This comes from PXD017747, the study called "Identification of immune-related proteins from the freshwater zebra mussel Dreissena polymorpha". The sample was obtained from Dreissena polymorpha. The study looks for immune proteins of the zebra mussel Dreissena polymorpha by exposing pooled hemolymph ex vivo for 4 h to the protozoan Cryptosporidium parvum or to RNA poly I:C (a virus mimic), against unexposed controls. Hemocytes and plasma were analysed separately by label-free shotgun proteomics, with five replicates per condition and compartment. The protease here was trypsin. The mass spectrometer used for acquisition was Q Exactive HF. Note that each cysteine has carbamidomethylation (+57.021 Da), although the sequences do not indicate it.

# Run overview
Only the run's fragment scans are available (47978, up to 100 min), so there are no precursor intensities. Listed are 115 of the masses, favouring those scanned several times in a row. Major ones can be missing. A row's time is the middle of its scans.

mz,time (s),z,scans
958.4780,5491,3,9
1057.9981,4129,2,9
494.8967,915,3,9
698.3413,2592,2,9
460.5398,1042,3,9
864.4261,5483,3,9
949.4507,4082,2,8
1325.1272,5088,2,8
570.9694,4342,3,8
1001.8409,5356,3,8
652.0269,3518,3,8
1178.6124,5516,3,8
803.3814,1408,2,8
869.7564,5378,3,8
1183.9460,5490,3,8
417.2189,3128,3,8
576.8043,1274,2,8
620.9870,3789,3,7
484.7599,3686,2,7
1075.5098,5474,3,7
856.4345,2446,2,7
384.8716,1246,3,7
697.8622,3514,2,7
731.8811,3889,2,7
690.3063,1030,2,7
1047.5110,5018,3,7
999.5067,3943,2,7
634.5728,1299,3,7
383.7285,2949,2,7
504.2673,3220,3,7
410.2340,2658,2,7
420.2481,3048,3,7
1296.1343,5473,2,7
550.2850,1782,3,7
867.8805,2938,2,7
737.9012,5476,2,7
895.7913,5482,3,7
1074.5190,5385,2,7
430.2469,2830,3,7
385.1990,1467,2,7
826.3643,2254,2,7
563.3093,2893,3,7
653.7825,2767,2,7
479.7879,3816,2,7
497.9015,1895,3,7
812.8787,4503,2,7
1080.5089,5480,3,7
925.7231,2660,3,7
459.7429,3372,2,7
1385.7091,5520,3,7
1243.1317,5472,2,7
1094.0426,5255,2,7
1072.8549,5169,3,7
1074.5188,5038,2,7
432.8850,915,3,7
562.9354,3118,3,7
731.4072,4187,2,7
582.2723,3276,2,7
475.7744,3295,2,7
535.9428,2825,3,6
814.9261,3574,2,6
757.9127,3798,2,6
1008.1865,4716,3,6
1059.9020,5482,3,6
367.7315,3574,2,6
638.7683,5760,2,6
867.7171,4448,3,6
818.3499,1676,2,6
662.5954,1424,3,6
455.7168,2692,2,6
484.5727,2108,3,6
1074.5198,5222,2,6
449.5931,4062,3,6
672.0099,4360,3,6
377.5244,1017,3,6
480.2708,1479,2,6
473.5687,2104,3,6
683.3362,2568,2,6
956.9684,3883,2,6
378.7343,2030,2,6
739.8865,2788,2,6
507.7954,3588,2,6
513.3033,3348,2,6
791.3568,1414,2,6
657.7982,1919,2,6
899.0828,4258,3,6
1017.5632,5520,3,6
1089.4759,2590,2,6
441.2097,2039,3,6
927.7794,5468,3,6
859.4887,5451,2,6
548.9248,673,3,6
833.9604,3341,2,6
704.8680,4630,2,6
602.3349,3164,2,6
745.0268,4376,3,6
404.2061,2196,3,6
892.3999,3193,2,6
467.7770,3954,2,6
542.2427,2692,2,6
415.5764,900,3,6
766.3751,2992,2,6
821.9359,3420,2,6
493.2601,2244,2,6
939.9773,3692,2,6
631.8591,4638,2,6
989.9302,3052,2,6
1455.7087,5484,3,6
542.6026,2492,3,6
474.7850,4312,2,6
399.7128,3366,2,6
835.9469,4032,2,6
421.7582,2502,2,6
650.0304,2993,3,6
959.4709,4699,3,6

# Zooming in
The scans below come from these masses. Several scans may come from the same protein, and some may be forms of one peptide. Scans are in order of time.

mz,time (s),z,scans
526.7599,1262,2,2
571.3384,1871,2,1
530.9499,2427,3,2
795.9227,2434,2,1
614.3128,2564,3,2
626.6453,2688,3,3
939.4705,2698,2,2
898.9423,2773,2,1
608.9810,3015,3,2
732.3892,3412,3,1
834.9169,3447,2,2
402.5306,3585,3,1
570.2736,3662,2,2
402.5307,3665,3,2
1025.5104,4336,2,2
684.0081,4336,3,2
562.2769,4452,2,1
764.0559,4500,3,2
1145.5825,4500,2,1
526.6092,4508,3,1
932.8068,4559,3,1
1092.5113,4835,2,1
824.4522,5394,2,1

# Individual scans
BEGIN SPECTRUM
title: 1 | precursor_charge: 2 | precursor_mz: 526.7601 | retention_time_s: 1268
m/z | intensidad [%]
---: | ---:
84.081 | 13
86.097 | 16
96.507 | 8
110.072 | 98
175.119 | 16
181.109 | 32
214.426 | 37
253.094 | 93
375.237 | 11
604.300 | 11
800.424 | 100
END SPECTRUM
Rank 1: HDPVGGDISR
Posterior probability: 0.90
From: Uncharacterized protein (DPMN_098192, A0A9D4LBL9)
Labelled peaks: 800.424 (y8+), 110.072 (H immonium), 253.094 (b2+), 175.119 (y1+), 86.097 (L/I immonium), 604.300 (y6+), 375.237 (y3+)

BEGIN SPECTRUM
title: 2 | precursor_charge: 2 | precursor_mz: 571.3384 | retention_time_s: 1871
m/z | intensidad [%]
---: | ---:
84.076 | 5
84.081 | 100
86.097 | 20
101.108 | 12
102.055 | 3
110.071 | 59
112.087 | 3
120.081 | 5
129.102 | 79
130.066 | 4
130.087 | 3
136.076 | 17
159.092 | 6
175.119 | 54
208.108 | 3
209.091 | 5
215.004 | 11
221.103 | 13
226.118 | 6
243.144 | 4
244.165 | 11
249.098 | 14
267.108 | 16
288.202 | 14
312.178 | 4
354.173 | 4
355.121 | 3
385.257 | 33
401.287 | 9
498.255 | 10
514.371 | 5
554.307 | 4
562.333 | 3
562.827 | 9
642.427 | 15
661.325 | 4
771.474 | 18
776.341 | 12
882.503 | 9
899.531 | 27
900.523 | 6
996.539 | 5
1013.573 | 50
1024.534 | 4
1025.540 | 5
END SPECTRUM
Rank 1: KNQEQILLR
Posterior probability: 0.99
From: a variant or close relative of Fibrinogen C-terminal domain-containing protein (DPMN_177885, A0A9D4EDV8)
Labelled peaks: 84.081 (K-NH3 immonium), 175.119 (y1+), 1013.573 (y8+), 899.531 (y7+), 86.097 (L/I immonium), 771.474 (y6+), 642.427 (y5+), 288.202 (y2+), 101.108 (a1+), 562.827 (precursor-NH3++), 401.287 (y3+), 882.503 (y7-NH3+), 226.118 (b2-NH3+), 514.371 (y4+), 996.539 (y8-NH3+), 243.144 (b2+), 354.173 (b3-NH3+), 562.333 (precursor-H2O++), 112.087 (R-NH3 immonium), 102.055 (E immonium)

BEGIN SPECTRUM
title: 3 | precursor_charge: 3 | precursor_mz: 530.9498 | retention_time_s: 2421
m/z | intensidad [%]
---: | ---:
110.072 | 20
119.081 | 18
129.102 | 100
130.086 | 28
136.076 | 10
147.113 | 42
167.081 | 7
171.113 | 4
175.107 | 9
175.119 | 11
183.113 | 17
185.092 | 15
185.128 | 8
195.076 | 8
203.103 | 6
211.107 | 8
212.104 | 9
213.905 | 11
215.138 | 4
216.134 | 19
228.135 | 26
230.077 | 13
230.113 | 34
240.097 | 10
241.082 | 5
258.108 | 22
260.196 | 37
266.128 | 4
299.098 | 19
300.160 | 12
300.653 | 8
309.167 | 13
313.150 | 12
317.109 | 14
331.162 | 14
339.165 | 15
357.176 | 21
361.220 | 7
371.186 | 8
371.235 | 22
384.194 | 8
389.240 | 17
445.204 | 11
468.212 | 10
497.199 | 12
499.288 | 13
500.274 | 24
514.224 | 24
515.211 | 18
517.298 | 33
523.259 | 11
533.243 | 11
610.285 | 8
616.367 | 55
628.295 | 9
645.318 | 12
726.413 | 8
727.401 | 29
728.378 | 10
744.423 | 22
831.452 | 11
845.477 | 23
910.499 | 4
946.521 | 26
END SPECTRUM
Rank 1: SKDNSITTQVQELK
Posterior probability: 0.99
From: Fibrinogen C-terminal domain-containing protein (DPMN_177885, A0A9D4EDV8)
Labelled peaks: 129.102 (y1-H2O+), 616.367 (y5+), 147.113 (y1+), 260.196 (y2+), 230.113 (int TQ), 517.298 (y4+), 727.401 (y6-NH3+), 130.086 (y1-NH3+), 946.521 (y8+), 228.135 (int QV), 500.274 (y4-NH3+), 514.224 (b5-H2O+), 845.477 (y7+), 258.108 (b5-NH3++), 744.423 (y6+), 357.176 (int VQE), 299.098 (int DNS-H2O), 216.134 (b2+), 515.211 (b5-NH3+), 389.240 (y3+), 185.092 (int TT-H2O), 339.165 (int VQE-H2O), 317.109 (int DNS), 331.162 (b3+), 230.077 (int DN), 499.288 (y4-H2O+), 645.318 (b6+), 313.150 (b3-H2O+), 445.204 (b4+), 628.295 (b6-NH3+), 212.104 (int TQ-H2O), 175.107 (int TT-CO), 726.413 (y6-H2O+), 203.103 (int TT), 215.138 (int IT)

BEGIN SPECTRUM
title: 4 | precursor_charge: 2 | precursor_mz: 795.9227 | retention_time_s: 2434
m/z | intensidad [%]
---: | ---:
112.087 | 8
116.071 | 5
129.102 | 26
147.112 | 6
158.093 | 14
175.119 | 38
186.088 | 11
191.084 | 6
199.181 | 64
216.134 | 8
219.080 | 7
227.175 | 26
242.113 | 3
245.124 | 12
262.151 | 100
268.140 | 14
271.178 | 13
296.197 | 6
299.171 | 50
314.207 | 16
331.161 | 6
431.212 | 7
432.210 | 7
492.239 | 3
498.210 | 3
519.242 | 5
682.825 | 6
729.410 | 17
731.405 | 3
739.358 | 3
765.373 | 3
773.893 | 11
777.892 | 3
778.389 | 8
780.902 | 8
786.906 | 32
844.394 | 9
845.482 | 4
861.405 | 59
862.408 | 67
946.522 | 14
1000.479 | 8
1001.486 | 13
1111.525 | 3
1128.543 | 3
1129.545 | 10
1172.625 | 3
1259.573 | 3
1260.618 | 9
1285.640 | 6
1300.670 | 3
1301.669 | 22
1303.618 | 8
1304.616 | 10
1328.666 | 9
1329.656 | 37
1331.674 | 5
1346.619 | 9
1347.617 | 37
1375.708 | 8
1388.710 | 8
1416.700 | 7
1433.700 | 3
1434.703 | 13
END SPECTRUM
The same neutral mass as scan 3, at another charge and at about the same time. Recurring here: that scan's b2+, b3+, y1+, y7+ and y8+.
Rank 1: SKDNSITTQVQELK
Posterior probability: 0.90
From: Fibrinogen C-terminal domain-containing protein (DPMN_177885, A0A9D4EDV8)
Labelled peaks: 786.906 (precursor-H2O++), 129.102 (y1-H2O+), 946.522 (y8+), 216.134 (b2+), 1375.708 (y12+), 147.112 (y1+), 331.161 (b3+), 845.482 (y7+)

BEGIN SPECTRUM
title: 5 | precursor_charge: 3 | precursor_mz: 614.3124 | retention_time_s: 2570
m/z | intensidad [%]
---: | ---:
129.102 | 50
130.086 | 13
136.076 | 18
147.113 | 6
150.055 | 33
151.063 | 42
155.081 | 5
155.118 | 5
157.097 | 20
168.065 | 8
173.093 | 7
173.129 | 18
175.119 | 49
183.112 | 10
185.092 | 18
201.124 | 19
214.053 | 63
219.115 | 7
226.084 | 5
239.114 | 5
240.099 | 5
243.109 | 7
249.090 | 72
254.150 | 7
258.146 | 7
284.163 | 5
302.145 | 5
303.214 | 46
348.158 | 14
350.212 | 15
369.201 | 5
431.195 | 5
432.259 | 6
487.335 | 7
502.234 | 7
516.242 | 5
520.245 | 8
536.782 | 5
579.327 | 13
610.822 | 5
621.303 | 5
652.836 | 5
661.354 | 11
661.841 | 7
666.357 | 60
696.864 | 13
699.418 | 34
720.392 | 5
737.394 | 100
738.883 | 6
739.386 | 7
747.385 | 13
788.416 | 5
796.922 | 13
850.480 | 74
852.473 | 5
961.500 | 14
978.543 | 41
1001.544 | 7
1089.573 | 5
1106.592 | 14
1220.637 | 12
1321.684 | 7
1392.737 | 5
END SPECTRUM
Rank 1: TM[Oxidation]VTATNQQLASFEKR
Posterior probability: 0.99
From: Fibrinogen C-terminal domain-containing protein (DPMN_177885, A0A9D4EDV8)
Labelled peaks: 737.394 (y6+), 850.480 (y7+), 249.090 (b2+), 666.357 (y5+), 175.119 (y1+), 303.214 (y2+), 978.543 (y8+), 201.124 (int VT), 173.129 (int VT-CO), 185.092 (b2-CH4SO+), 348.158 (b3+), 1106.592 (y9+), 961.500 (y8-NH3+), 796.922 (y14++), 579.327 (y4+), 747.385 (y13++), 696.864 (y12++), 1220.637 (y10+), 661.354 (y11++), 183.112 (int VT-H2O), 520.245 (b5+), 739.386 (y13-NH3++ iso1), 258.146 (int EK), 243.109 (int NQ), 502.234 (b5-H2O+), 173.093 (int TA), 1321.684 (y11+), 432.259 (y3+), 738.883 (y13-NH3++), 1392.737 (y12+), 1089.573 (y9-NH3+), 155.081 (int TA-H2O), 788.416 (y14-NH3++), 284.163 (b3-CH4SO+), 369.201 (y6++), 652.836 (y11-NH3++), 610.822 (y10++), 431.195 (b4-H2O+)

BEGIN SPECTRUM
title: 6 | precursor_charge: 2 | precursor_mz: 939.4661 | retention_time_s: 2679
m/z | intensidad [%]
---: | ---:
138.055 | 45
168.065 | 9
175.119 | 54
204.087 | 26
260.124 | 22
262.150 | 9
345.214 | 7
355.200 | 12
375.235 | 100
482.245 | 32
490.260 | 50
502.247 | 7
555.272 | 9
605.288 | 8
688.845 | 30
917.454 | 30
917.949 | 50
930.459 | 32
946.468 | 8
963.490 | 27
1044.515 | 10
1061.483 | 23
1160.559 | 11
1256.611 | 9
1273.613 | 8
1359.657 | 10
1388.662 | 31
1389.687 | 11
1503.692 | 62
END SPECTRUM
Rank 1: TGTIEAQVDTTRDDISR
Posterior probability: 0.99
From: a variant or close relative of Fibrinogen C-terminal domain-containing protein (DPMN_177885, A0A9D4EDV8)
Labelled peaks: 375.235 (y3+), 1503.692 (b14+), 175.119 (y1+), 490.260 (y4+), 930.459 (precursor-H2O++), 482.245 (y8++), 1388.662 (b13+), 688.845 (y12++), 963.490 (y8+), 1061.483 (y9-NH3+), 260.124 (b3+), 355.200 (b4-H2O+), 1160.559 (y10-NH3+), 1359.657 (y12-NH3+), 262.150 (y2+), 555.272 (b6-H2O+), 1256.611 (b12-NH3+), 605.288 (y5+), 946.468 (y8-NH3+), 502.247 (b5+)

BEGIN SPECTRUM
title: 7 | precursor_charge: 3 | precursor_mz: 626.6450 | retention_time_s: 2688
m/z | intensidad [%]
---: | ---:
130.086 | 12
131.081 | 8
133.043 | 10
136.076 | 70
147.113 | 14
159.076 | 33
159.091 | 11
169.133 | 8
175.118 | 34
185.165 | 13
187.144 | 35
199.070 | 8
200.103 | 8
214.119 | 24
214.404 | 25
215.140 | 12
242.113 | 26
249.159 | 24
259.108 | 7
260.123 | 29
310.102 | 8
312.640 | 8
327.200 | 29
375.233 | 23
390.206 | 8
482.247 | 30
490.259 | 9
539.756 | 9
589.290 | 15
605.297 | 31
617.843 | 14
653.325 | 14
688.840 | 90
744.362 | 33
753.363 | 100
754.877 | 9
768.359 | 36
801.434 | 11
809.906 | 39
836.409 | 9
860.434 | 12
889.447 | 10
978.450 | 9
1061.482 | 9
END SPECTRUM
Same neutral mass as scan 6, at another charge and at about the same time. Recurring here: that scan's b3+, y1+, y3+, y4+, y5+, y8++ and y12++.
Rank 1: TGTIEAQVDTTRDDISR
Posterior probability: 0.99
From: a variant or close relative of Fibrinogen C-terminal domain-containing protein (DPMN_177885, A0A9D4EDV8)
Labelled peaks: 753.363 (y13++), 688.840 (y12++), 809.906 (y14++), 187.144 (int TI-CO), 175.118 (y1+), 744.362 (y6-NH3+), 159.076 (b2+), 605.297 (y5+), 482.247 (y8++), 260.123 (b3+), 242.113 (b3-H2O+), 375.233 (y3+), 589.290 (y10++), 653.325 (y11++), 860.434 (y15++), 215.140 (int TI), 539.756 (y9++), 1061.482 (y9-NH3+), 490.259 (y4+), 131.081 (a2+), 200.103 (int AQ)

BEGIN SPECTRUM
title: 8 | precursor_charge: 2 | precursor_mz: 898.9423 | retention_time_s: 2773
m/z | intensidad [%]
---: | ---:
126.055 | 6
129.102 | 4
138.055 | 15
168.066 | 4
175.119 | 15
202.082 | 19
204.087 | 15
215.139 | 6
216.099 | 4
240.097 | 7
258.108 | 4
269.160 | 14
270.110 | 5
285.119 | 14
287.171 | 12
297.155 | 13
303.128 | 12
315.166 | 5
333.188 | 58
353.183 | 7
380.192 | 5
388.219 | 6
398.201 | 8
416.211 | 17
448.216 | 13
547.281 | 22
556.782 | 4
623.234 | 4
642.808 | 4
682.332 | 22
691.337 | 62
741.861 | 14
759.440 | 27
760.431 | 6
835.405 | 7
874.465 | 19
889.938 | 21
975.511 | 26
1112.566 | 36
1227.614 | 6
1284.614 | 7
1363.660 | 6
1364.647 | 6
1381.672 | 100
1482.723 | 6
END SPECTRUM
Rank 1: GGSLTPGDHTDLVVDSAR
Posterior probability: 0.99
From: Uncharacterized protein (DPMN_107573, A0A9D4QJZ5)
Labelled peaks: 1381.672 (y13+), 691.337 (y13++), 333.188 (y3+), 1112.566 (y10+), 759.440 (y7+), 975.511 (y9+), 547.281 (y5+), 682.332 (y13-H2O++), 889.938 (precursor-H2O++), 202.082 (b3+), 874.465 (y8+), 416.211 (b5+), 175.119 (y1+), 741.861 (y14++), 297.155 (b4-H2O+), 448.216 (y4+), 287.171 (a4+), 398.201 (b5-H2O+), 1284.614 (y12+), 1227.614 (y11+), 1482.723 (y14+), 388.219 (a5+), 215.139 (int LT), 1363.660 (y13-H2O+), 1364.647 (y13-NH3+), 315.166 (b4+), 270.110 (int PGD), 556.782 (y10++), 642.808 (y12++)

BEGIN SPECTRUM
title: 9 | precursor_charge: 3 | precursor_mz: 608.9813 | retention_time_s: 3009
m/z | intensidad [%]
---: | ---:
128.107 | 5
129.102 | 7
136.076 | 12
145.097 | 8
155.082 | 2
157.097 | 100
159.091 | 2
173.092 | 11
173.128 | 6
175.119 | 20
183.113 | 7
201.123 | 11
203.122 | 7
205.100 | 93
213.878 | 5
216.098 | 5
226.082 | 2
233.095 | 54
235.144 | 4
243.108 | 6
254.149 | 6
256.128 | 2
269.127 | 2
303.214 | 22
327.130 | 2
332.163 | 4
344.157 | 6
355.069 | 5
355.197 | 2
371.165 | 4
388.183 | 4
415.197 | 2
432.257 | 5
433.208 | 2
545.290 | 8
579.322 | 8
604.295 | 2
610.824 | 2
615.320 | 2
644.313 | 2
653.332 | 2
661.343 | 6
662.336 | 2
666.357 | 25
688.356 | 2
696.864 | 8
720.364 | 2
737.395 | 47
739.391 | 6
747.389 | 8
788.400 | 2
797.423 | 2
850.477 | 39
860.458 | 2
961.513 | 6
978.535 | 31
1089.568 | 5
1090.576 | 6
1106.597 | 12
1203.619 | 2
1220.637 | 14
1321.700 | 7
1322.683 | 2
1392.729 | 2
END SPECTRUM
Against scan 5, the neutral mass is about 15.99 Da lighter. Shared peaks include scan 5's y8+, y9+, y10+, y10++, y11++, y12+, y12++ and y13++. Moved by the same mass: scan 5's b2+ to 233.095, b3+ to 332.163.
Rank 1: TMVTATNQQLASFEKR
Posterior probability: 0.99
From: Fibrinogen C-terminal domain-containing protein (DPMN_177885, A0A9D4EDV8)
Labelled peaks: 205.100 (a2+), 233.095 (b2+), 737.395 (y6+), 850.477 (y7+), 978.535 (y8+), 666.357 (y5+), 303.214 (y2+), 175.119 (y1+), 1220.637 (y10+), 1106.597 (y9+), 173.092 (int TA), 201.123 (int VT), 747.389 (y13++), 545.290 (y9-NH3++), 145.097 (int TA-CO), 579.322 (y4+), 696.864 (y12++), 183.113 (int VT-H2O), 661.343 (y11++), 243.108 (int NQ), 961.513 (y8-NH3+), 173.128 (int VT-CO), 344.157 (int TNQ), 1090.576 (y9-NH3+ iso1), 216.098 (int TN), 1089.568 (y9-NH3+), 432.257 (y3+), 332.163 (b3+), 388.183 (int TATN), 371.165 (int NQQ), 688.356 (y12-NH3++), 415.197 (b4-H2O+), 1392.729 (y12+), 1203.619 (y10-NH3+), 155.082 (int TA-H2O), 720.364 (y6-NH3+), 610.824 (y10++), 433.208 (b4+)

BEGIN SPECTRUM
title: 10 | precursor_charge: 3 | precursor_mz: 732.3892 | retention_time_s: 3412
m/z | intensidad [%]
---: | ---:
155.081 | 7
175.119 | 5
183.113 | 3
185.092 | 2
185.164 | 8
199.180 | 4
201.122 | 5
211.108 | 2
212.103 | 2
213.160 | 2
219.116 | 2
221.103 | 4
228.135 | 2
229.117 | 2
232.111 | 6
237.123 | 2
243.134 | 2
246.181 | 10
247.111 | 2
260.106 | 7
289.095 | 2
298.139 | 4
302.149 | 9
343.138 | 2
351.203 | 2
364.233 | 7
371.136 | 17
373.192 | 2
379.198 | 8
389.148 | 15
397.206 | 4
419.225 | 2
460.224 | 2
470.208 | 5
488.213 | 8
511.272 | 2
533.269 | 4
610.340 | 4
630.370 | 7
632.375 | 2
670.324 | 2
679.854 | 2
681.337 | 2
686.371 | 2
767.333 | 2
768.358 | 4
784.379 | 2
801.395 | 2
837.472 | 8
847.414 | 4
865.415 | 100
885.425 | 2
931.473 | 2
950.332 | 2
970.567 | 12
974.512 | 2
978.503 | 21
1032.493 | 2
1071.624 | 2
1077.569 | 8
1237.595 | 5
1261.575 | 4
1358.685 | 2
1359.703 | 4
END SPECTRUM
Rank 1: IIHM[Oxidation]VLNPSAEHTFTLEVK
Posterior probability: 0.90
From: Uncharacterized protein (DPMN_107573, A0A9D4QJZ5)
Labelled peaks: 246.181 (y2+), 837.472 (b7+), 364.233 (b3+), 199.180 (a2+), 610.340 (b5+), 511.272 (b4+), 974.512 (y8+), 1358.685 (b12+), 679.854 (b12++)
Likely co-fragmented peptide: VIPGFMCQGGDFTNHNGTGGK (3+), giving 213.160 (b2+), 419.225 (y5+), 533.269 (y6+), 670.324 (y7+), 1032.493 (y10+)

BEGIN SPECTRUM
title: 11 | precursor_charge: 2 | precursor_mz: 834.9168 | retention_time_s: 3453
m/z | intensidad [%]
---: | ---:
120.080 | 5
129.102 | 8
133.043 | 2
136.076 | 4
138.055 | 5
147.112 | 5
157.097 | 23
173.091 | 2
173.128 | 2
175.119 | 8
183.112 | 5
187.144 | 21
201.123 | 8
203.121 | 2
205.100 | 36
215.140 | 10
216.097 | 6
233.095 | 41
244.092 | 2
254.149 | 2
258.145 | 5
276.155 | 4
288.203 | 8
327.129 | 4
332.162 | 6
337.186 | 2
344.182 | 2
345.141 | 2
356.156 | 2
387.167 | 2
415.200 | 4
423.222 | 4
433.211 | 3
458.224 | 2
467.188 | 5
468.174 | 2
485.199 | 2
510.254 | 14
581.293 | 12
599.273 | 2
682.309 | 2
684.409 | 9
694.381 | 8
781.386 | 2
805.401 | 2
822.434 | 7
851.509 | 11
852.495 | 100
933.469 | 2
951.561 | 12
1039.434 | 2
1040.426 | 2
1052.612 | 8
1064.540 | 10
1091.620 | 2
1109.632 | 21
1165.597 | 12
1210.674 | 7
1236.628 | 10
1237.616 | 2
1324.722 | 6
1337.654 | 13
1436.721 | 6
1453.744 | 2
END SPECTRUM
Compared with scan 9, the neutral mass is about 156.10 Da lighter. The peaks in common include scan 9's b2+, b3+ and b4+. Moved by the same mass: that scan's y2+ to 147.112 (y1+ here), y3+ to 276.155 (y2+ here), y4+ to 423.222 (y3+ here), y5+ to 510.254 (y4+ here), y6+ to 581.293 (y5+ here).
Rank 1: TMVTATNQQLASFEK
Posterior probability: 0.99
From: Fibrinogen C-terminal domain-containing protein (DPMN_177885, A0A9D4EDV8)
Labelled peaks: 233.095 (b2+), 205.100 (a2+), 510.254 (y4+), 1337.654 (y12+), 1165.597 (y10+), 581.293 (y5+), 1064.540 (y9+), 1236.628 (y11+), 694.381 (y6+), 129.102 (y1-H2O+), 822.434 (y7+), 332.162 (b3+), 1436.721 (y13+), 147.112 (y1+), 258.145 (y2-H2O+), 120.080 (F immonium), 423.222 (y3+), 276.155 (y2+), 415.200 (b4-H2O+), 433.211 (b4+), 805.401 (y7-NH3+), 933.469 (y8-NH3+)

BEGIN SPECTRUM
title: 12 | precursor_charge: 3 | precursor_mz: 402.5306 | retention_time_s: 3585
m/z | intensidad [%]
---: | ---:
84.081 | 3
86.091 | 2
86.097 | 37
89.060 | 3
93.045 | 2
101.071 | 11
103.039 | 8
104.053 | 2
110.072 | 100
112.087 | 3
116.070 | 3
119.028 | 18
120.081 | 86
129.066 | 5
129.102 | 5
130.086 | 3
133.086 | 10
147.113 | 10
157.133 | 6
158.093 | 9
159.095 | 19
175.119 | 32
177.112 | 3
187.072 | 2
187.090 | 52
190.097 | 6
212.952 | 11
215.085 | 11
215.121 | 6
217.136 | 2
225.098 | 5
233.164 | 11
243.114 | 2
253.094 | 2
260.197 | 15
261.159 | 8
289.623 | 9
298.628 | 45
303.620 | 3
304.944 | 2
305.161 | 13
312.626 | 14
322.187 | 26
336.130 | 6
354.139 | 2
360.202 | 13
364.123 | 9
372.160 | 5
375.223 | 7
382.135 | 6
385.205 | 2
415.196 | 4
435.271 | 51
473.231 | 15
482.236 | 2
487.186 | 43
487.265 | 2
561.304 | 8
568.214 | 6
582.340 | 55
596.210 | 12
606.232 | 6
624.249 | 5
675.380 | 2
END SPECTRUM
Rank 1: unidentified

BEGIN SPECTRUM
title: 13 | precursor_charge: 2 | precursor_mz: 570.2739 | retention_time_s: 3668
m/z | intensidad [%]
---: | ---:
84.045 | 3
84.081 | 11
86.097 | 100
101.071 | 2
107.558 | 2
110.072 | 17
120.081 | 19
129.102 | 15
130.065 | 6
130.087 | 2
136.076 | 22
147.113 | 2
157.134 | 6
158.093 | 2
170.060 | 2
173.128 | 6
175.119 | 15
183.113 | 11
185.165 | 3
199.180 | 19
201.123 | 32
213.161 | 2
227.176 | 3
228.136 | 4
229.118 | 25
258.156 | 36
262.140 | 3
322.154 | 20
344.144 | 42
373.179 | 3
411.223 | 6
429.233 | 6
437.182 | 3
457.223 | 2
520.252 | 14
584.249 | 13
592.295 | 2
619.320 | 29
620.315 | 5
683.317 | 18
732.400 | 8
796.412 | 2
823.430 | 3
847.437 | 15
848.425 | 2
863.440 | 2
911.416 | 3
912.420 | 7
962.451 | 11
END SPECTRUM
Rank 1: LDDIVFDM[Oxidation]R
Posterior probability: 0.99
From: a variant or close relative of Fibrinogen C-terminal domain-containing protein (DPMN_177885, A0A9D4EDV8)
Labelled peaks: 86.097 (L/I immonium), 344.144 (b3+), 258.156 (y2-CH4SO+), 201.123 (a2+), 619.320 (y5-CH4SO+), 229.118 (b2+), 322.154 (y2+), 120.081 (F immonium), 683.317 (y5+), 175.119 (y1+), 520.252 (y4-CH4SO+), 584.249 (y4+), 962.451 (y8-CH4SO+), 732.400 (y6-CH4SO+), 429.233 (a4+), 911.416 (y7+), 185.165 (int IV-CO), 437.182 (y3+), 158.093 (y1-NH3+), 213.161 (int IV), 796.412 (y6+), 457.223 (b4+)

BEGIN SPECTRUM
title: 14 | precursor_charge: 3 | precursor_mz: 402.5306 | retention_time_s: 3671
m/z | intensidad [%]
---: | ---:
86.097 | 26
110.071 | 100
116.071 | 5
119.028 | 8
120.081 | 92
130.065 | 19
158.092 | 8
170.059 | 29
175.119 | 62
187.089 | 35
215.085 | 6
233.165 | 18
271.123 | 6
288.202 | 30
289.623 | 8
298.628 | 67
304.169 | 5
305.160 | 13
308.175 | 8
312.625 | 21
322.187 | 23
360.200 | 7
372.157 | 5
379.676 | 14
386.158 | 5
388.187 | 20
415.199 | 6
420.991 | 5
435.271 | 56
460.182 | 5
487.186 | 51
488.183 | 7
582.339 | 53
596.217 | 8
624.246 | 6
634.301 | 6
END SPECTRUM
Rank 1: [Acetyl]-NDSAGHFFIR
Posterior probability: 0.80
From: Uncharacterized protein (DPMN_107210, A0A9D4QJX9), if the peptide is right
Labelled peaks: 110.071 (H immonium), 120.081 (F immonium), 175.119 (y1+), 435.271 (y3+), 582.339 (y4+), 487.186 (b5+), 288.202 (y2+), 86.097 (L/I immonium), 312.625 (b6++), 158.092 (y1-NH3+), 360.200 (y5++), 624.246 (b6+), 386.158 (b7++)

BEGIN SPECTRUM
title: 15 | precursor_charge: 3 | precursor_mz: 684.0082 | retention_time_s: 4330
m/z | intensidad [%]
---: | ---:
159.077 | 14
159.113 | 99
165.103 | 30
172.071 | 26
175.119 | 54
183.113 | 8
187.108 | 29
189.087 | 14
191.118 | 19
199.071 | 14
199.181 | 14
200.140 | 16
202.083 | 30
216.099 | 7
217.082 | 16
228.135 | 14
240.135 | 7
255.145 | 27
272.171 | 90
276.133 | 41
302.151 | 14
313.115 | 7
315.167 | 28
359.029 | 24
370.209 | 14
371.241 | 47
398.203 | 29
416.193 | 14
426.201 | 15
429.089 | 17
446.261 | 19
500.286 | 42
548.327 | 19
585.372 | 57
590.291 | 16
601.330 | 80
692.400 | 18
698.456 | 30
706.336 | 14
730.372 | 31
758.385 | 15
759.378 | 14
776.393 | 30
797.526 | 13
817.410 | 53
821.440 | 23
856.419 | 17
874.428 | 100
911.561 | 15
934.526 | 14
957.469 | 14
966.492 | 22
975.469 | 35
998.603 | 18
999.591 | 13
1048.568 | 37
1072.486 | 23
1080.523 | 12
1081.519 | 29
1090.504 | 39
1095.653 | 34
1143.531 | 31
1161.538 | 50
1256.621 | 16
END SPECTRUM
Rank 1: SVFQSNLLADTGSETEVPR
Posterior probability: 0.99
From: Uncharacterized protein (DPMN_107573, A0A9D4QJZ5)
Labelled peaks: 874.428 (y8+), 159.113 (a2+), 272.171 (y2+), 601.330 (y5+), 175.119 (y1+), 817.410 (y7+), 1161.538 (y11+), 371.241 (y3+), 500.286 (y4+), 276.133 (int FQ), 1090.504 (y10+), 975.469 (y9+), 1143.531 (y11-H2O+), 730.372 (y6+), 202.083 (int SN), 776.393 (b7+), 187.108 (b2+), 315.167 (int SNL), 255.145 (y2-NH3+), 1072.486 (y10-H2O+), 856.419 (y8-H2O+), 200.140 (int NL-CO), 217.082 (int DT), 1256.621 (y12-H2O+), 758.385 (b7-H2O+), 957.469 (y9-H2O+), 189.087 (int DT-CO), 199.071 (int DT-H2O), 228.135 (int NL), 159.077 (int TG), 216.099 (int QS)

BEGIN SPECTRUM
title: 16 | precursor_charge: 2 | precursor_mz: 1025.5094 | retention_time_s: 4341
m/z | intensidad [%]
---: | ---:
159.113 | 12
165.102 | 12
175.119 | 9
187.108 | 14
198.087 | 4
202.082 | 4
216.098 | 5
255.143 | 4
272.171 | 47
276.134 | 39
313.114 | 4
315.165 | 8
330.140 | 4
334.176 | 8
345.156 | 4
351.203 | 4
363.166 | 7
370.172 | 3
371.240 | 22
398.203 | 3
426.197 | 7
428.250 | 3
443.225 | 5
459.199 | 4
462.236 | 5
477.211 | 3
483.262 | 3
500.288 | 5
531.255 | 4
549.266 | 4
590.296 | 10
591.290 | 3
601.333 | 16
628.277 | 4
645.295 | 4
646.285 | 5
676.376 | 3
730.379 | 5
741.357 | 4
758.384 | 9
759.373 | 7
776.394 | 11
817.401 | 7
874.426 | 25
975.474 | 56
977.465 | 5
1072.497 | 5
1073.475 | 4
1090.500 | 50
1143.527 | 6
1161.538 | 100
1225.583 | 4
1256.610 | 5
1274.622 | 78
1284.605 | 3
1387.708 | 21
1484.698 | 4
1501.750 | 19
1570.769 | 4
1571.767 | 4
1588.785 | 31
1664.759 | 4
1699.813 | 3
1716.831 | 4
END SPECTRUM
The same neutral mass as scan 15, at another charge and at about the same time. Recurring here: scan 15's y4+, y5+, y6+, y7+, y8+, y9+, y10+ and y11+.
Rank 1: SVFQSNLLADTGSETEVPR
Posterior probability: 0.99
From: Uncharacterized protein (DPMN_107573, A0A9D4QJZ5)
Labelled peaks: 1161.538 (y11+), 1274.622 (y12+), 975.474 (y9+), 1090.500 (y10+), 272.171 (y2+), 276.134 (int FQ), 1588.785 (y15+), 874.426 (y8+), 371.240 (y3+), 1387.708 (y13+), 1501.750 (y14+), 601.333 (y5+), 187.108 (b2+), 159.113 (a2+), 776.394 (b7+), 758.384 (b7-H2O+), 175.119 (y1+), 315.165 (int SNL), 334.176 (b3+), 363.166 (int FQS), 759.373 (b7-NH3+), 817.401 (y7+), 1143.527 (y11-H2O+), 1256.610 (y12-H2O+), 730.379 (y6+), 1072.497 (y10-H2O+), 646.285 (b6-NH3+), 500.288 (y4+), 216.098 (int QS), 462.236 (b4+), 443.225 (int QSNL), 1073.475 (y10-NH3+), 255.143 (y2-NH3+), 1571.767 (y15-NH3+), 531.255 (b5-H2O+), 549.266 (b5+), 202.082 (int SN), 1570.769 (y15-H2O+), 645.295 (b6-H2O+), 345.156 (int FQS-H2O), 330.140 (int QSN), 198.087 (int QS-H2O), 1716.831 (y16+), 477.211 (int FQSN), 428.250 (int SNLL), 1699.813 (y16-NH3+)

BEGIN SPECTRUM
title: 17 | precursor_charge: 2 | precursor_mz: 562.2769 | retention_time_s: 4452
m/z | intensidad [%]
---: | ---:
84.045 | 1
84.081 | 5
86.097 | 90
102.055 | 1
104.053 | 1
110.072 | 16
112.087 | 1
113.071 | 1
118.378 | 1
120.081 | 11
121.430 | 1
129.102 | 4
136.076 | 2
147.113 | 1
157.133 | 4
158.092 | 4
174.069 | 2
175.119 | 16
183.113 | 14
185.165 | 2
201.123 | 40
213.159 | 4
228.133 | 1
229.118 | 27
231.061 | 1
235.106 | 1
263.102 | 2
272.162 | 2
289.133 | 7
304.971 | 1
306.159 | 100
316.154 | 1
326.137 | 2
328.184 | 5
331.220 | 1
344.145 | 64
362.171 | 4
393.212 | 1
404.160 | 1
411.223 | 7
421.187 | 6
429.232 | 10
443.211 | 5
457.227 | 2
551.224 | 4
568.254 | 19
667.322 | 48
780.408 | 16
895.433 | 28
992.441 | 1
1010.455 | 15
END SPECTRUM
Against scan 13, the neutral mass is about 15.99 Da lighter. The peaks in common include that scan's b2+, b3+, b4+ and y1+. Moved by the same mass: scan 13's y2+ to 306.159, y3+ to 421.187, y4+ to 568.254, y5+ to 667.322, y6+ to 780.408.
Rank 1: LDDIVFDMR
Posterior probability: 0.99
From: a variant or close relative of Fibrinogen C-terminal domain-containing protein (DPMN_177885, A0A9D4EDV8)
Labelled peaks: 306.159 (y2+), 86.097 (L/I immonium), 344.145 (b3+), 667.322 (y5+), 201.123 (a2+), 895.433 (y7+), 229.118 (b2+), 568.254 (y4+), 780.408 (y6+), 175.119 (y1+), 1010.455 (y8+), 120.081 (F immonium), 429.232 (a4+), 289.133 (y2-NH3+), 421.187 (y3+), 328.184 (int DIV), 443.211 (int DDIV), 551.224 (y4-NH3+), 158.092 (y1-NH3+), 213.159 (int IV), 362.171 (int VFD), 185.165 (int IV-CO), 457.227 (b4+), 263.102 (int FD), 326.137 (b3-H2O+), 404.160 (y3-NH3+), 235.106 (int FD-CO), 104.053 (M immonium), 992.441 (y8-H2O+), 231.061 (int DD), 112.087 (R-NH3 immonium)

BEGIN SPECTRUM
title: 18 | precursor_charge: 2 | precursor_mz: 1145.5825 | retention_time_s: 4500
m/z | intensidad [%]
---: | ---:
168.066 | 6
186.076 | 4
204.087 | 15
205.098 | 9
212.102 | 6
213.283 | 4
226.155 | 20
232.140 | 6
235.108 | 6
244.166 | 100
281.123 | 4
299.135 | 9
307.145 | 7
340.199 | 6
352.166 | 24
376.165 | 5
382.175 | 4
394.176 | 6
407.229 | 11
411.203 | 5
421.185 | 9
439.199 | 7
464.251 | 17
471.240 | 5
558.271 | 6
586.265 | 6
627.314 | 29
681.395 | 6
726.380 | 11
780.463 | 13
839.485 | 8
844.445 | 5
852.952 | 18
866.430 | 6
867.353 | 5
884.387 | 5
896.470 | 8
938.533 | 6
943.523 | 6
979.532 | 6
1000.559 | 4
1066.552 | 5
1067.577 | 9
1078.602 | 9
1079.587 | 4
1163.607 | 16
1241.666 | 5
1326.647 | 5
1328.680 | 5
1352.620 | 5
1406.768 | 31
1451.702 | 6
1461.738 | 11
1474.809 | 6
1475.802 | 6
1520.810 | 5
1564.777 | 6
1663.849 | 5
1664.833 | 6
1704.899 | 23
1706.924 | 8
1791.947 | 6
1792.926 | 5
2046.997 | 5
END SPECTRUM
Rank 1: FGFFSPSNPNKEVLVYGYPK
Posterior probability: 0.99
From: Uncharacterized protein (DPMN_107573, A0A9D4QJZ5)
Labelled peaks: 244.166 (y2+), 1406.768 (y12+), 627.314 (y5+), 352.166 (b3+), 1704.899 (y15+), 226.155 (y2-H2O+), 852.952 (y15++), 464.251 (y4+), 407.229 (y3+), 726.380 (y6+), 1067.577 (y9+), 205.098 (b2+), 299.135 (int PSN), 896.470 (y16++), 439.199 (int GFFS), 1451.702 (b13+), 1564.777 (b14+), 235.108 (int FS), 558.271 (a5+), 586.265 (b5+), 681.395 (int PNKEVL), 938.533 (y8+), 212.102 (int NP), 340.199 (int PNK), 1520.810 (y13+), 1352.620 (b12+), 2046.997 (b18+), 1663.849 (b15+), 884.387 (b8+), 844.445 (y15-NH3++), 382.175 (int FFS), 281.123 (int PSN-H2O)

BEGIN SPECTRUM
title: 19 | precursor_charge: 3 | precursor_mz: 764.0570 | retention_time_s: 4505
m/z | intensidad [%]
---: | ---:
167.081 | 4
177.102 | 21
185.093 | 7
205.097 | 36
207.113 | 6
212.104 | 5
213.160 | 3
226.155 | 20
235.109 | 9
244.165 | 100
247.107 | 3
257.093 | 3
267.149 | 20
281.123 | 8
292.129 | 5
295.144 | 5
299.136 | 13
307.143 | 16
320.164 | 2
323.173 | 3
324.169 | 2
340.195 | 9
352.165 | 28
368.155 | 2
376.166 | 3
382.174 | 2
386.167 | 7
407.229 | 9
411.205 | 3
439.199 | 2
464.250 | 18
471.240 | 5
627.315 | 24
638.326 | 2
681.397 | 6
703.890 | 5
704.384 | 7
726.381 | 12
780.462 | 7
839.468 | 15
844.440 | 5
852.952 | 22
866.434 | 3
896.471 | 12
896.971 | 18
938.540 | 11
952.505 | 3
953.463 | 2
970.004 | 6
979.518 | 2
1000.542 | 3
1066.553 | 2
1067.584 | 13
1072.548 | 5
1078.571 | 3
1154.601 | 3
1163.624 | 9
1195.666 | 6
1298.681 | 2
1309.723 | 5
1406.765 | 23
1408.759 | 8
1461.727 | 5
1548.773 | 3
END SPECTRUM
Same neutral mass as scan 18, at another charge and at about the same time. Recurring here: scan 18's y4+, y5+, y6+, y8+, y9+, y12+, y15++ and y16++.
Rank 1: FGFFSPSNPNKEVLVYGYPK
Posterior probability: 0.99
From: Uncharacterized protein (DPMN_107573, A0A9D4QJZ5)
Labelled peaks: 244.165 (y2+), 205.097 (b2+), 352.165 (b3+), 627.315 (y5+), 1406.765 (y12+), 852.952 (y15++), 177.102 (a2+), 226.155 (y2-H2O+), 267.149 (int FF-CO), 464.250 (y4+), 896.971 (y16++ iso1), 839.468 (y7+), 299.136 (int PSN), 1067.584 (y9+), 726.381 (y6+), 896.471 (y16++), 938.540 (y8+), 407.229 (y3+), 235.109 (int FS), 281.123 (int PSN-H2O), 386.167 (int SPSN), 185.093 (int SP), 970.004 (y17++), 207.113 (int FS-CO), 1195.666 (y10+), 681.397 (int PNKEVL), 295.144 (int FF), 212.104 (int NP), 1309.723 (y11+), 703.890 (y12++), 844.440 (y15-NH3++), 167.081 (int SP-H2O), 213.160 (int VL), 439.199 (int GFFS), 382.174 (int FFS), 638.326 (int PSNPNK), 324.169 (a3+)

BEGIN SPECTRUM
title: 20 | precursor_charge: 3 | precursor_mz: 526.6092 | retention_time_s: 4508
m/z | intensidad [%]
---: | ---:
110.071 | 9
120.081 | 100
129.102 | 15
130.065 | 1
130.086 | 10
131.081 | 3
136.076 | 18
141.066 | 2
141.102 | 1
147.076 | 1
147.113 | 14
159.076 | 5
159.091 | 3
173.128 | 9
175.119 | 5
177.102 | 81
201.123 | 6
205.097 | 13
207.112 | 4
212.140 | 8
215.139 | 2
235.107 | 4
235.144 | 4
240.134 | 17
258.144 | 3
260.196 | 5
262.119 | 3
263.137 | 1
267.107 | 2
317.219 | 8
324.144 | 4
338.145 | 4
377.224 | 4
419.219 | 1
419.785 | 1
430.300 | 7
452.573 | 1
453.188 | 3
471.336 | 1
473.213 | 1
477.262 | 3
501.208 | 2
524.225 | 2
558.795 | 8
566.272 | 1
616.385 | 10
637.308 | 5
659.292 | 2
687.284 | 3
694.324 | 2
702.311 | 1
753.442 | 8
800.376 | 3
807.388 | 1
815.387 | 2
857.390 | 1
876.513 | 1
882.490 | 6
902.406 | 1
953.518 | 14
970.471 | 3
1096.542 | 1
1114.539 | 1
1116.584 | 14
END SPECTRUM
Rank 1: GFGTVYAEHWLGLK
Posterior probability: 0.99
From: a variant or close relative of Fibrinogen C-terminal domain-containing protein (DPMN_177885, A0A9D4EDV8)
Labelled peaks: 120.081 (F immonium), 177.102 (a2+), 136.076 (Y immonium), 240.134 (int GTV-H2O), 129.102 (y1-H2O+), 953.518 (y8+), 147.113 (y1+), 1116.584 (y9+), 205.097 (b2+), 616.385 (y5+), 130.086 (y1-NH3+), 173.128 (int TV-CO), 110.071 (H immonium), 558.795 (y9++), 317.219 (y3+), 753.442 (y6+), 430.300 (y4+), 882.490 (y7+), 201.123 (int TV), 260.196 (y2+), 159.076 (int GT), 235.107 (int YA), 235.144 (int VY-CO), 377.224 (y6++), 207.112 (int YA-CO), 324.144 (int HW), 338.145 (int AEH), 477.262 (y8++), 159.091 (W immonium), 453.188 (int EHW), 131.081 (int GT-CO), 258.144 (int GTV), 262.119 (b3+), 267.107 (int EH), 501.208 (int YAEH), 524.225 (int AEHW), 141.066 (int GT-H2O), 263.137 (int VY), 566.272 (int EHWL)

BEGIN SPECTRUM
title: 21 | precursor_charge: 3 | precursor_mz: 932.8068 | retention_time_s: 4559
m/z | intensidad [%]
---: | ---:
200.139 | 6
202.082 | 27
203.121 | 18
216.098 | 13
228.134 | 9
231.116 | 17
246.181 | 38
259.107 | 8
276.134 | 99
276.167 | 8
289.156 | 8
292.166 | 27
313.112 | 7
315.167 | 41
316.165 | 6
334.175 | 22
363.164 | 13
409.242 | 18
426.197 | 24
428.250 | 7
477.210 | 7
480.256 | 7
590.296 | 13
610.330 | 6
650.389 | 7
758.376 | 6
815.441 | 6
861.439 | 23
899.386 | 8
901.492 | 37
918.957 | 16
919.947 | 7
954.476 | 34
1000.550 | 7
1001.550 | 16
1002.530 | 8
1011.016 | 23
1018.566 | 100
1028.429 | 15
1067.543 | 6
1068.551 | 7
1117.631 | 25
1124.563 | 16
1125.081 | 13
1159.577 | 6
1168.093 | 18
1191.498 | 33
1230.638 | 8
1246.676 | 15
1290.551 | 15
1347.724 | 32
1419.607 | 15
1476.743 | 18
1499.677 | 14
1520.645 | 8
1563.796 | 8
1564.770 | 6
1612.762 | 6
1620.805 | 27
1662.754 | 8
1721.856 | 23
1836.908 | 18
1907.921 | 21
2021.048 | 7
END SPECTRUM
Relative to scan 16, this peptide measures about 746.39 Da heavier. The peaks in common include scan 16's b3+. Moved by the same mass: scan 16's y2+ to 1018.566 (y8+ here), y3+ to 1117.631 (y9+ here), y4+ to 1246.676 (y10+ here), y5+ to 1347.724 (y11+ here), y6+ to 1476.743 (y12+ here).
Rank 1: SVFQSNLLADTGSETEVPRDLQYKV
Posterior probability: 0.99
From: Uncharacterized protein (DPMN_107573, A0A9D4QJZ5)
Labelled peaks: 1018.566 (y8+), 276.134 (int FQ), 315.167 (int SNL), 246.181 (y2+), 954.476 (y17++), 1347.724 (y11+), 1620.805 (y14+), 292.166 (int YK), 202.082 (int SN), 1117.631 (y9+), 1721.856 (y15+), 1011.016 (y18++), 861.439 (y15++), 334.175 (b3+), 1907.921 (y17+), 1168.093 (y21++), 1836.908 (y16+), 1476.743 (y12+), 409.242 (y3+), 918.957 (y16++), 1124.563 (y20++), 1001.550 (y8-NH3+), 1246.676 (y10+), 363.164 (int FQS), 216.098 (int QS), 228.134 (int NL), 1563.796 (y13+), 1662.754 (b16-NH3+), 477.210 (int FQSN), 428.250 (int SNLL), 1000.550 (y8-H2O+), 650.389 (y5+), 2021.048 (y18+), 200.139 (int NL-CO), 610.330 (int PRDLQ), 1067.543 (y19++), 1159.577 (b11-NH3+), 758.376 (b7-H2O+), 316.165 (b3-H2O+)
Likely co-fragmented peptide: MVLTEVYECCVGFTR (2+), giving 231.116 (b2+), 276.167 (y2+), 480.256 (y4+), 899.386 (y7+), 1028.429 (y8+), 1290.551 (y10+), 1419.607 (y11+), 1520.645 (y12+)

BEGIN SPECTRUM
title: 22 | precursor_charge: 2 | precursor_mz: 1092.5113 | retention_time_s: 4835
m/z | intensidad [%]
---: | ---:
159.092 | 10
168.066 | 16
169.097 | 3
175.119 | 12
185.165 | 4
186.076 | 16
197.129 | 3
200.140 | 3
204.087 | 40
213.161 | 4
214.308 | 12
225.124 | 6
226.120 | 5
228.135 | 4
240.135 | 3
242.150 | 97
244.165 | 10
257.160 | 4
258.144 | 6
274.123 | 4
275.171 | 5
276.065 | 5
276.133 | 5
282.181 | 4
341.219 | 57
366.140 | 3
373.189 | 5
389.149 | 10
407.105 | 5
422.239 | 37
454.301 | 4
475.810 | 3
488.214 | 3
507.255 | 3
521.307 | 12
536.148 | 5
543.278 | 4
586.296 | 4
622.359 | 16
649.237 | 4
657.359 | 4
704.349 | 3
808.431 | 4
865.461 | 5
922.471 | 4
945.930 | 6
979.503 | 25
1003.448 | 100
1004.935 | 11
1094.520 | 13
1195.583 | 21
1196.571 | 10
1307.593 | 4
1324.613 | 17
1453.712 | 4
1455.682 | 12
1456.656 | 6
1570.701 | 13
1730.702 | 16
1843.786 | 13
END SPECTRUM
Rank 1: IQVLCDMETDGGGWTVFQK
Posterior probability: 0.99
From: a variant or close relative of Fibrinogen C-terminal domain-containing protein (DPMN_177885, A0A9D4EDV8)
Labelled peaks: 242.150 (b2+), 341.219 (b3+), 422.239 (y3+), 979.503 (y9+), 1195.583 (y11+), 1324.613 (y12+), 622.359 (y5+), 1730.702 (y15+), 1570.701 (y14+), 1843.786 (y16+), 1094.520 (y10+), 521.307 (y4+), 1455.682 (y13+), 159.092 (W immonium), 389.149 (int LCD), 225.124 (b2-NH3+), 258.144 (y2-NH3+), 276.133 (int FQ), 275.171 (y2+), 536.148 (int CDME), 865.461 (y7+), 407.105 (int CDM), 276.065 (int CD), 373.189 (int VLC), 228.135 (int QV), 808.431 (y6+), 213.161 (int VL), 1307.593 (y12-NH3+), 257.160 (y2-H2O+), 185.165 (int VL-CO), 454.301 (b4+), 922.471 (y8+), 274.123 (int LC), 200.140 (int QV-CO), 488.214 (int VLCD)

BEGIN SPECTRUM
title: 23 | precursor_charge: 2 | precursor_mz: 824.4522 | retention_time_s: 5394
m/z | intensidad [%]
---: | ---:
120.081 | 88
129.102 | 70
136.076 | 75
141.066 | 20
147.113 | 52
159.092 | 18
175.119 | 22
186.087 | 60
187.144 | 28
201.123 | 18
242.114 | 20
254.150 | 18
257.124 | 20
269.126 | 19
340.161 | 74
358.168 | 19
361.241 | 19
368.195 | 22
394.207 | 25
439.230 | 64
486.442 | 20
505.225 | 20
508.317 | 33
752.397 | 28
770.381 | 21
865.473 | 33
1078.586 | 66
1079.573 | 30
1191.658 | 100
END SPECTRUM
Rank 1: GGAATVINVLDEFITK
Posterior probability: 0.99
From: Adhesion G-protein coupled receptor D1-like (DPMN_053806, A0A9D4CNC6)
Labelled peaks: 1191.658 (y10+), 120.081 (F immonium), 340.161 (b5-H2O+), 129.102 (y1-H2O+), 1078.586 (y9+), 439.230 (b6-H2O+), 186.087 (b3+), 147.113 (y1+), 508.317 (y4+), 865.473 (y7+), 752.397 (y6+), 257.124 (b4+), 358.168 (b5+), 361.241 (y3+), 201.123 (int TV)

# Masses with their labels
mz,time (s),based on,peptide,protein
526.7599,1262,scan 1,HDPVGGDISR,Uncharacterized protein (A0A9D4LBL9)
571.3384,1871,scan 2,KNQEQILLR,a variant or close relative of Fibrinogen C-terminal domain-containing protein (A0A9D4EDV8)
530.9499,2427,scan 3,SKDNSITTQVQELK,Fibrinogen C-terminal domain-containing protein (A0A9D4EDV8)
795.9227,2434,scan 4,SKDNSITTQVQELK,Fibrinogen C-terminal domain-containing protein (A0A9D4EDV8)
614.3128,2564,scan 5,TM[Oxidation]VTATNQQLASFEKR,Fibrinogen C-terminal domain-containing protein (A0A9D4EDV8)
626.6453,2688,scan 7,TGTIEAQVDTTRDDISR,a variant or close relative of Fibrinogen C-terminal domain-containing protein (A0A9D4EDV8)
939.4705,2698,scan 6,TGTIEAQVDTTRDDISR,a variant or close relative of Fibrinogen C-terminal domain-containing protein (A0A9D4EDV8)
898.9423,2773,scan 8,GGSLTPGDHTDLVVDSAR,Uncharacterized protein (A0A9D4QJZ5)
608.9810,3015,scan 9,TMVTATNQQLASFEKR,Fibrinogen C-terminal domain-containing protein (A0A9D4EDV8)
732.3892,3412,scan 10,IIHM[Oxidation]VLNPSAEHTFTLEVK,Uncharacterized protein (A0A9D4QJZ5)
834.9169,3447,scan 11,TMVTATNQQLASFEK,Fibrinogen C-terminal domain-containing protein (A0A9D4EDV8)
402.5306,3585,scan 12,no label,-
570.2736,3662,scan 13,LDDIVFDM[Oxidation]R,a variant or close relative of Fibrinogen C-terminal domain-containing protein (A0A9D4EDV8)
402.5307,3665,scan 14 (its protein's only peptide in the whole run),[Acetyl]-NDSAGHFFIR (uncertain),"Uncharacterized protein (A0A9D4QJX9), if the peptide is right (rests on one peptide)"
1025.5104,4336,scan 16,SVFQSNLLADTGSETEVPR,Uncharacterized protein (A0A9D4QJZ5)
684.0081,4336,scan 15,SVFQSNLLADTGSETEVPR,Uncharacterized protein (A0A9D4QJZ5)
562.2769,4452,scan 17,LDDIVFDMR,a variant or close relative of Fibrinogen C-terminal domain-containing protein (A0A9D4EDV8)
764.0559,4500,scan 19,FGFFSPSNPNKEVLVYGYPK,Uncharacterized protein (A0A9D4QJZ5)
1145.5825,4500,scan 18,FGFFSPSNPNKEVLVYGYPK,Uncharacterized protein (A0A9D4QJZ5)
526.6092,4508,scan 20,GFGTVYAEHWLGLK,a variant or close relative of Fibrinogen C-terminal domain-containing protein (A0A9D4EDV8)
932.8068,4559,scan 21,SVFQSNLLADTGSETEVPRDLQYKV,Uncharacterized protein (A0A9D4QJZ5)
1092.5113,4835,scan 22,IQVLCDMETDGGGWTVFQK,a variant or close relative of Fibrinogen C-terminal domain-containing protein (A0A9D4EDV8)
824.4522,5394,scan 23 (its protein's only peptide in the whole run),GGAATVINVLDEFITK,Adhesion G-protein coupled receptor D1-like (A0A9D4CNC6) (rests on one peptide)

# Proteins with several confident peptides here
- Scans 2, 3, 4, 5, 6, 7, 9, 11, 13, 17, 20 and 22: 8 peptides of Fibrinogen C-terminal domain-containing protein (DPMN_177885, A0A9D4EDV8) or of its close relatives.
- Scans 8, 10, 15, 16, 18, 19 and 21: 5 peptides of Uncharacterized protein (DPMN_107573, A0A9D4QJZ5). These scans cover residues 68-85, 135-154, 161-179 and 261-285 of its 301 residues.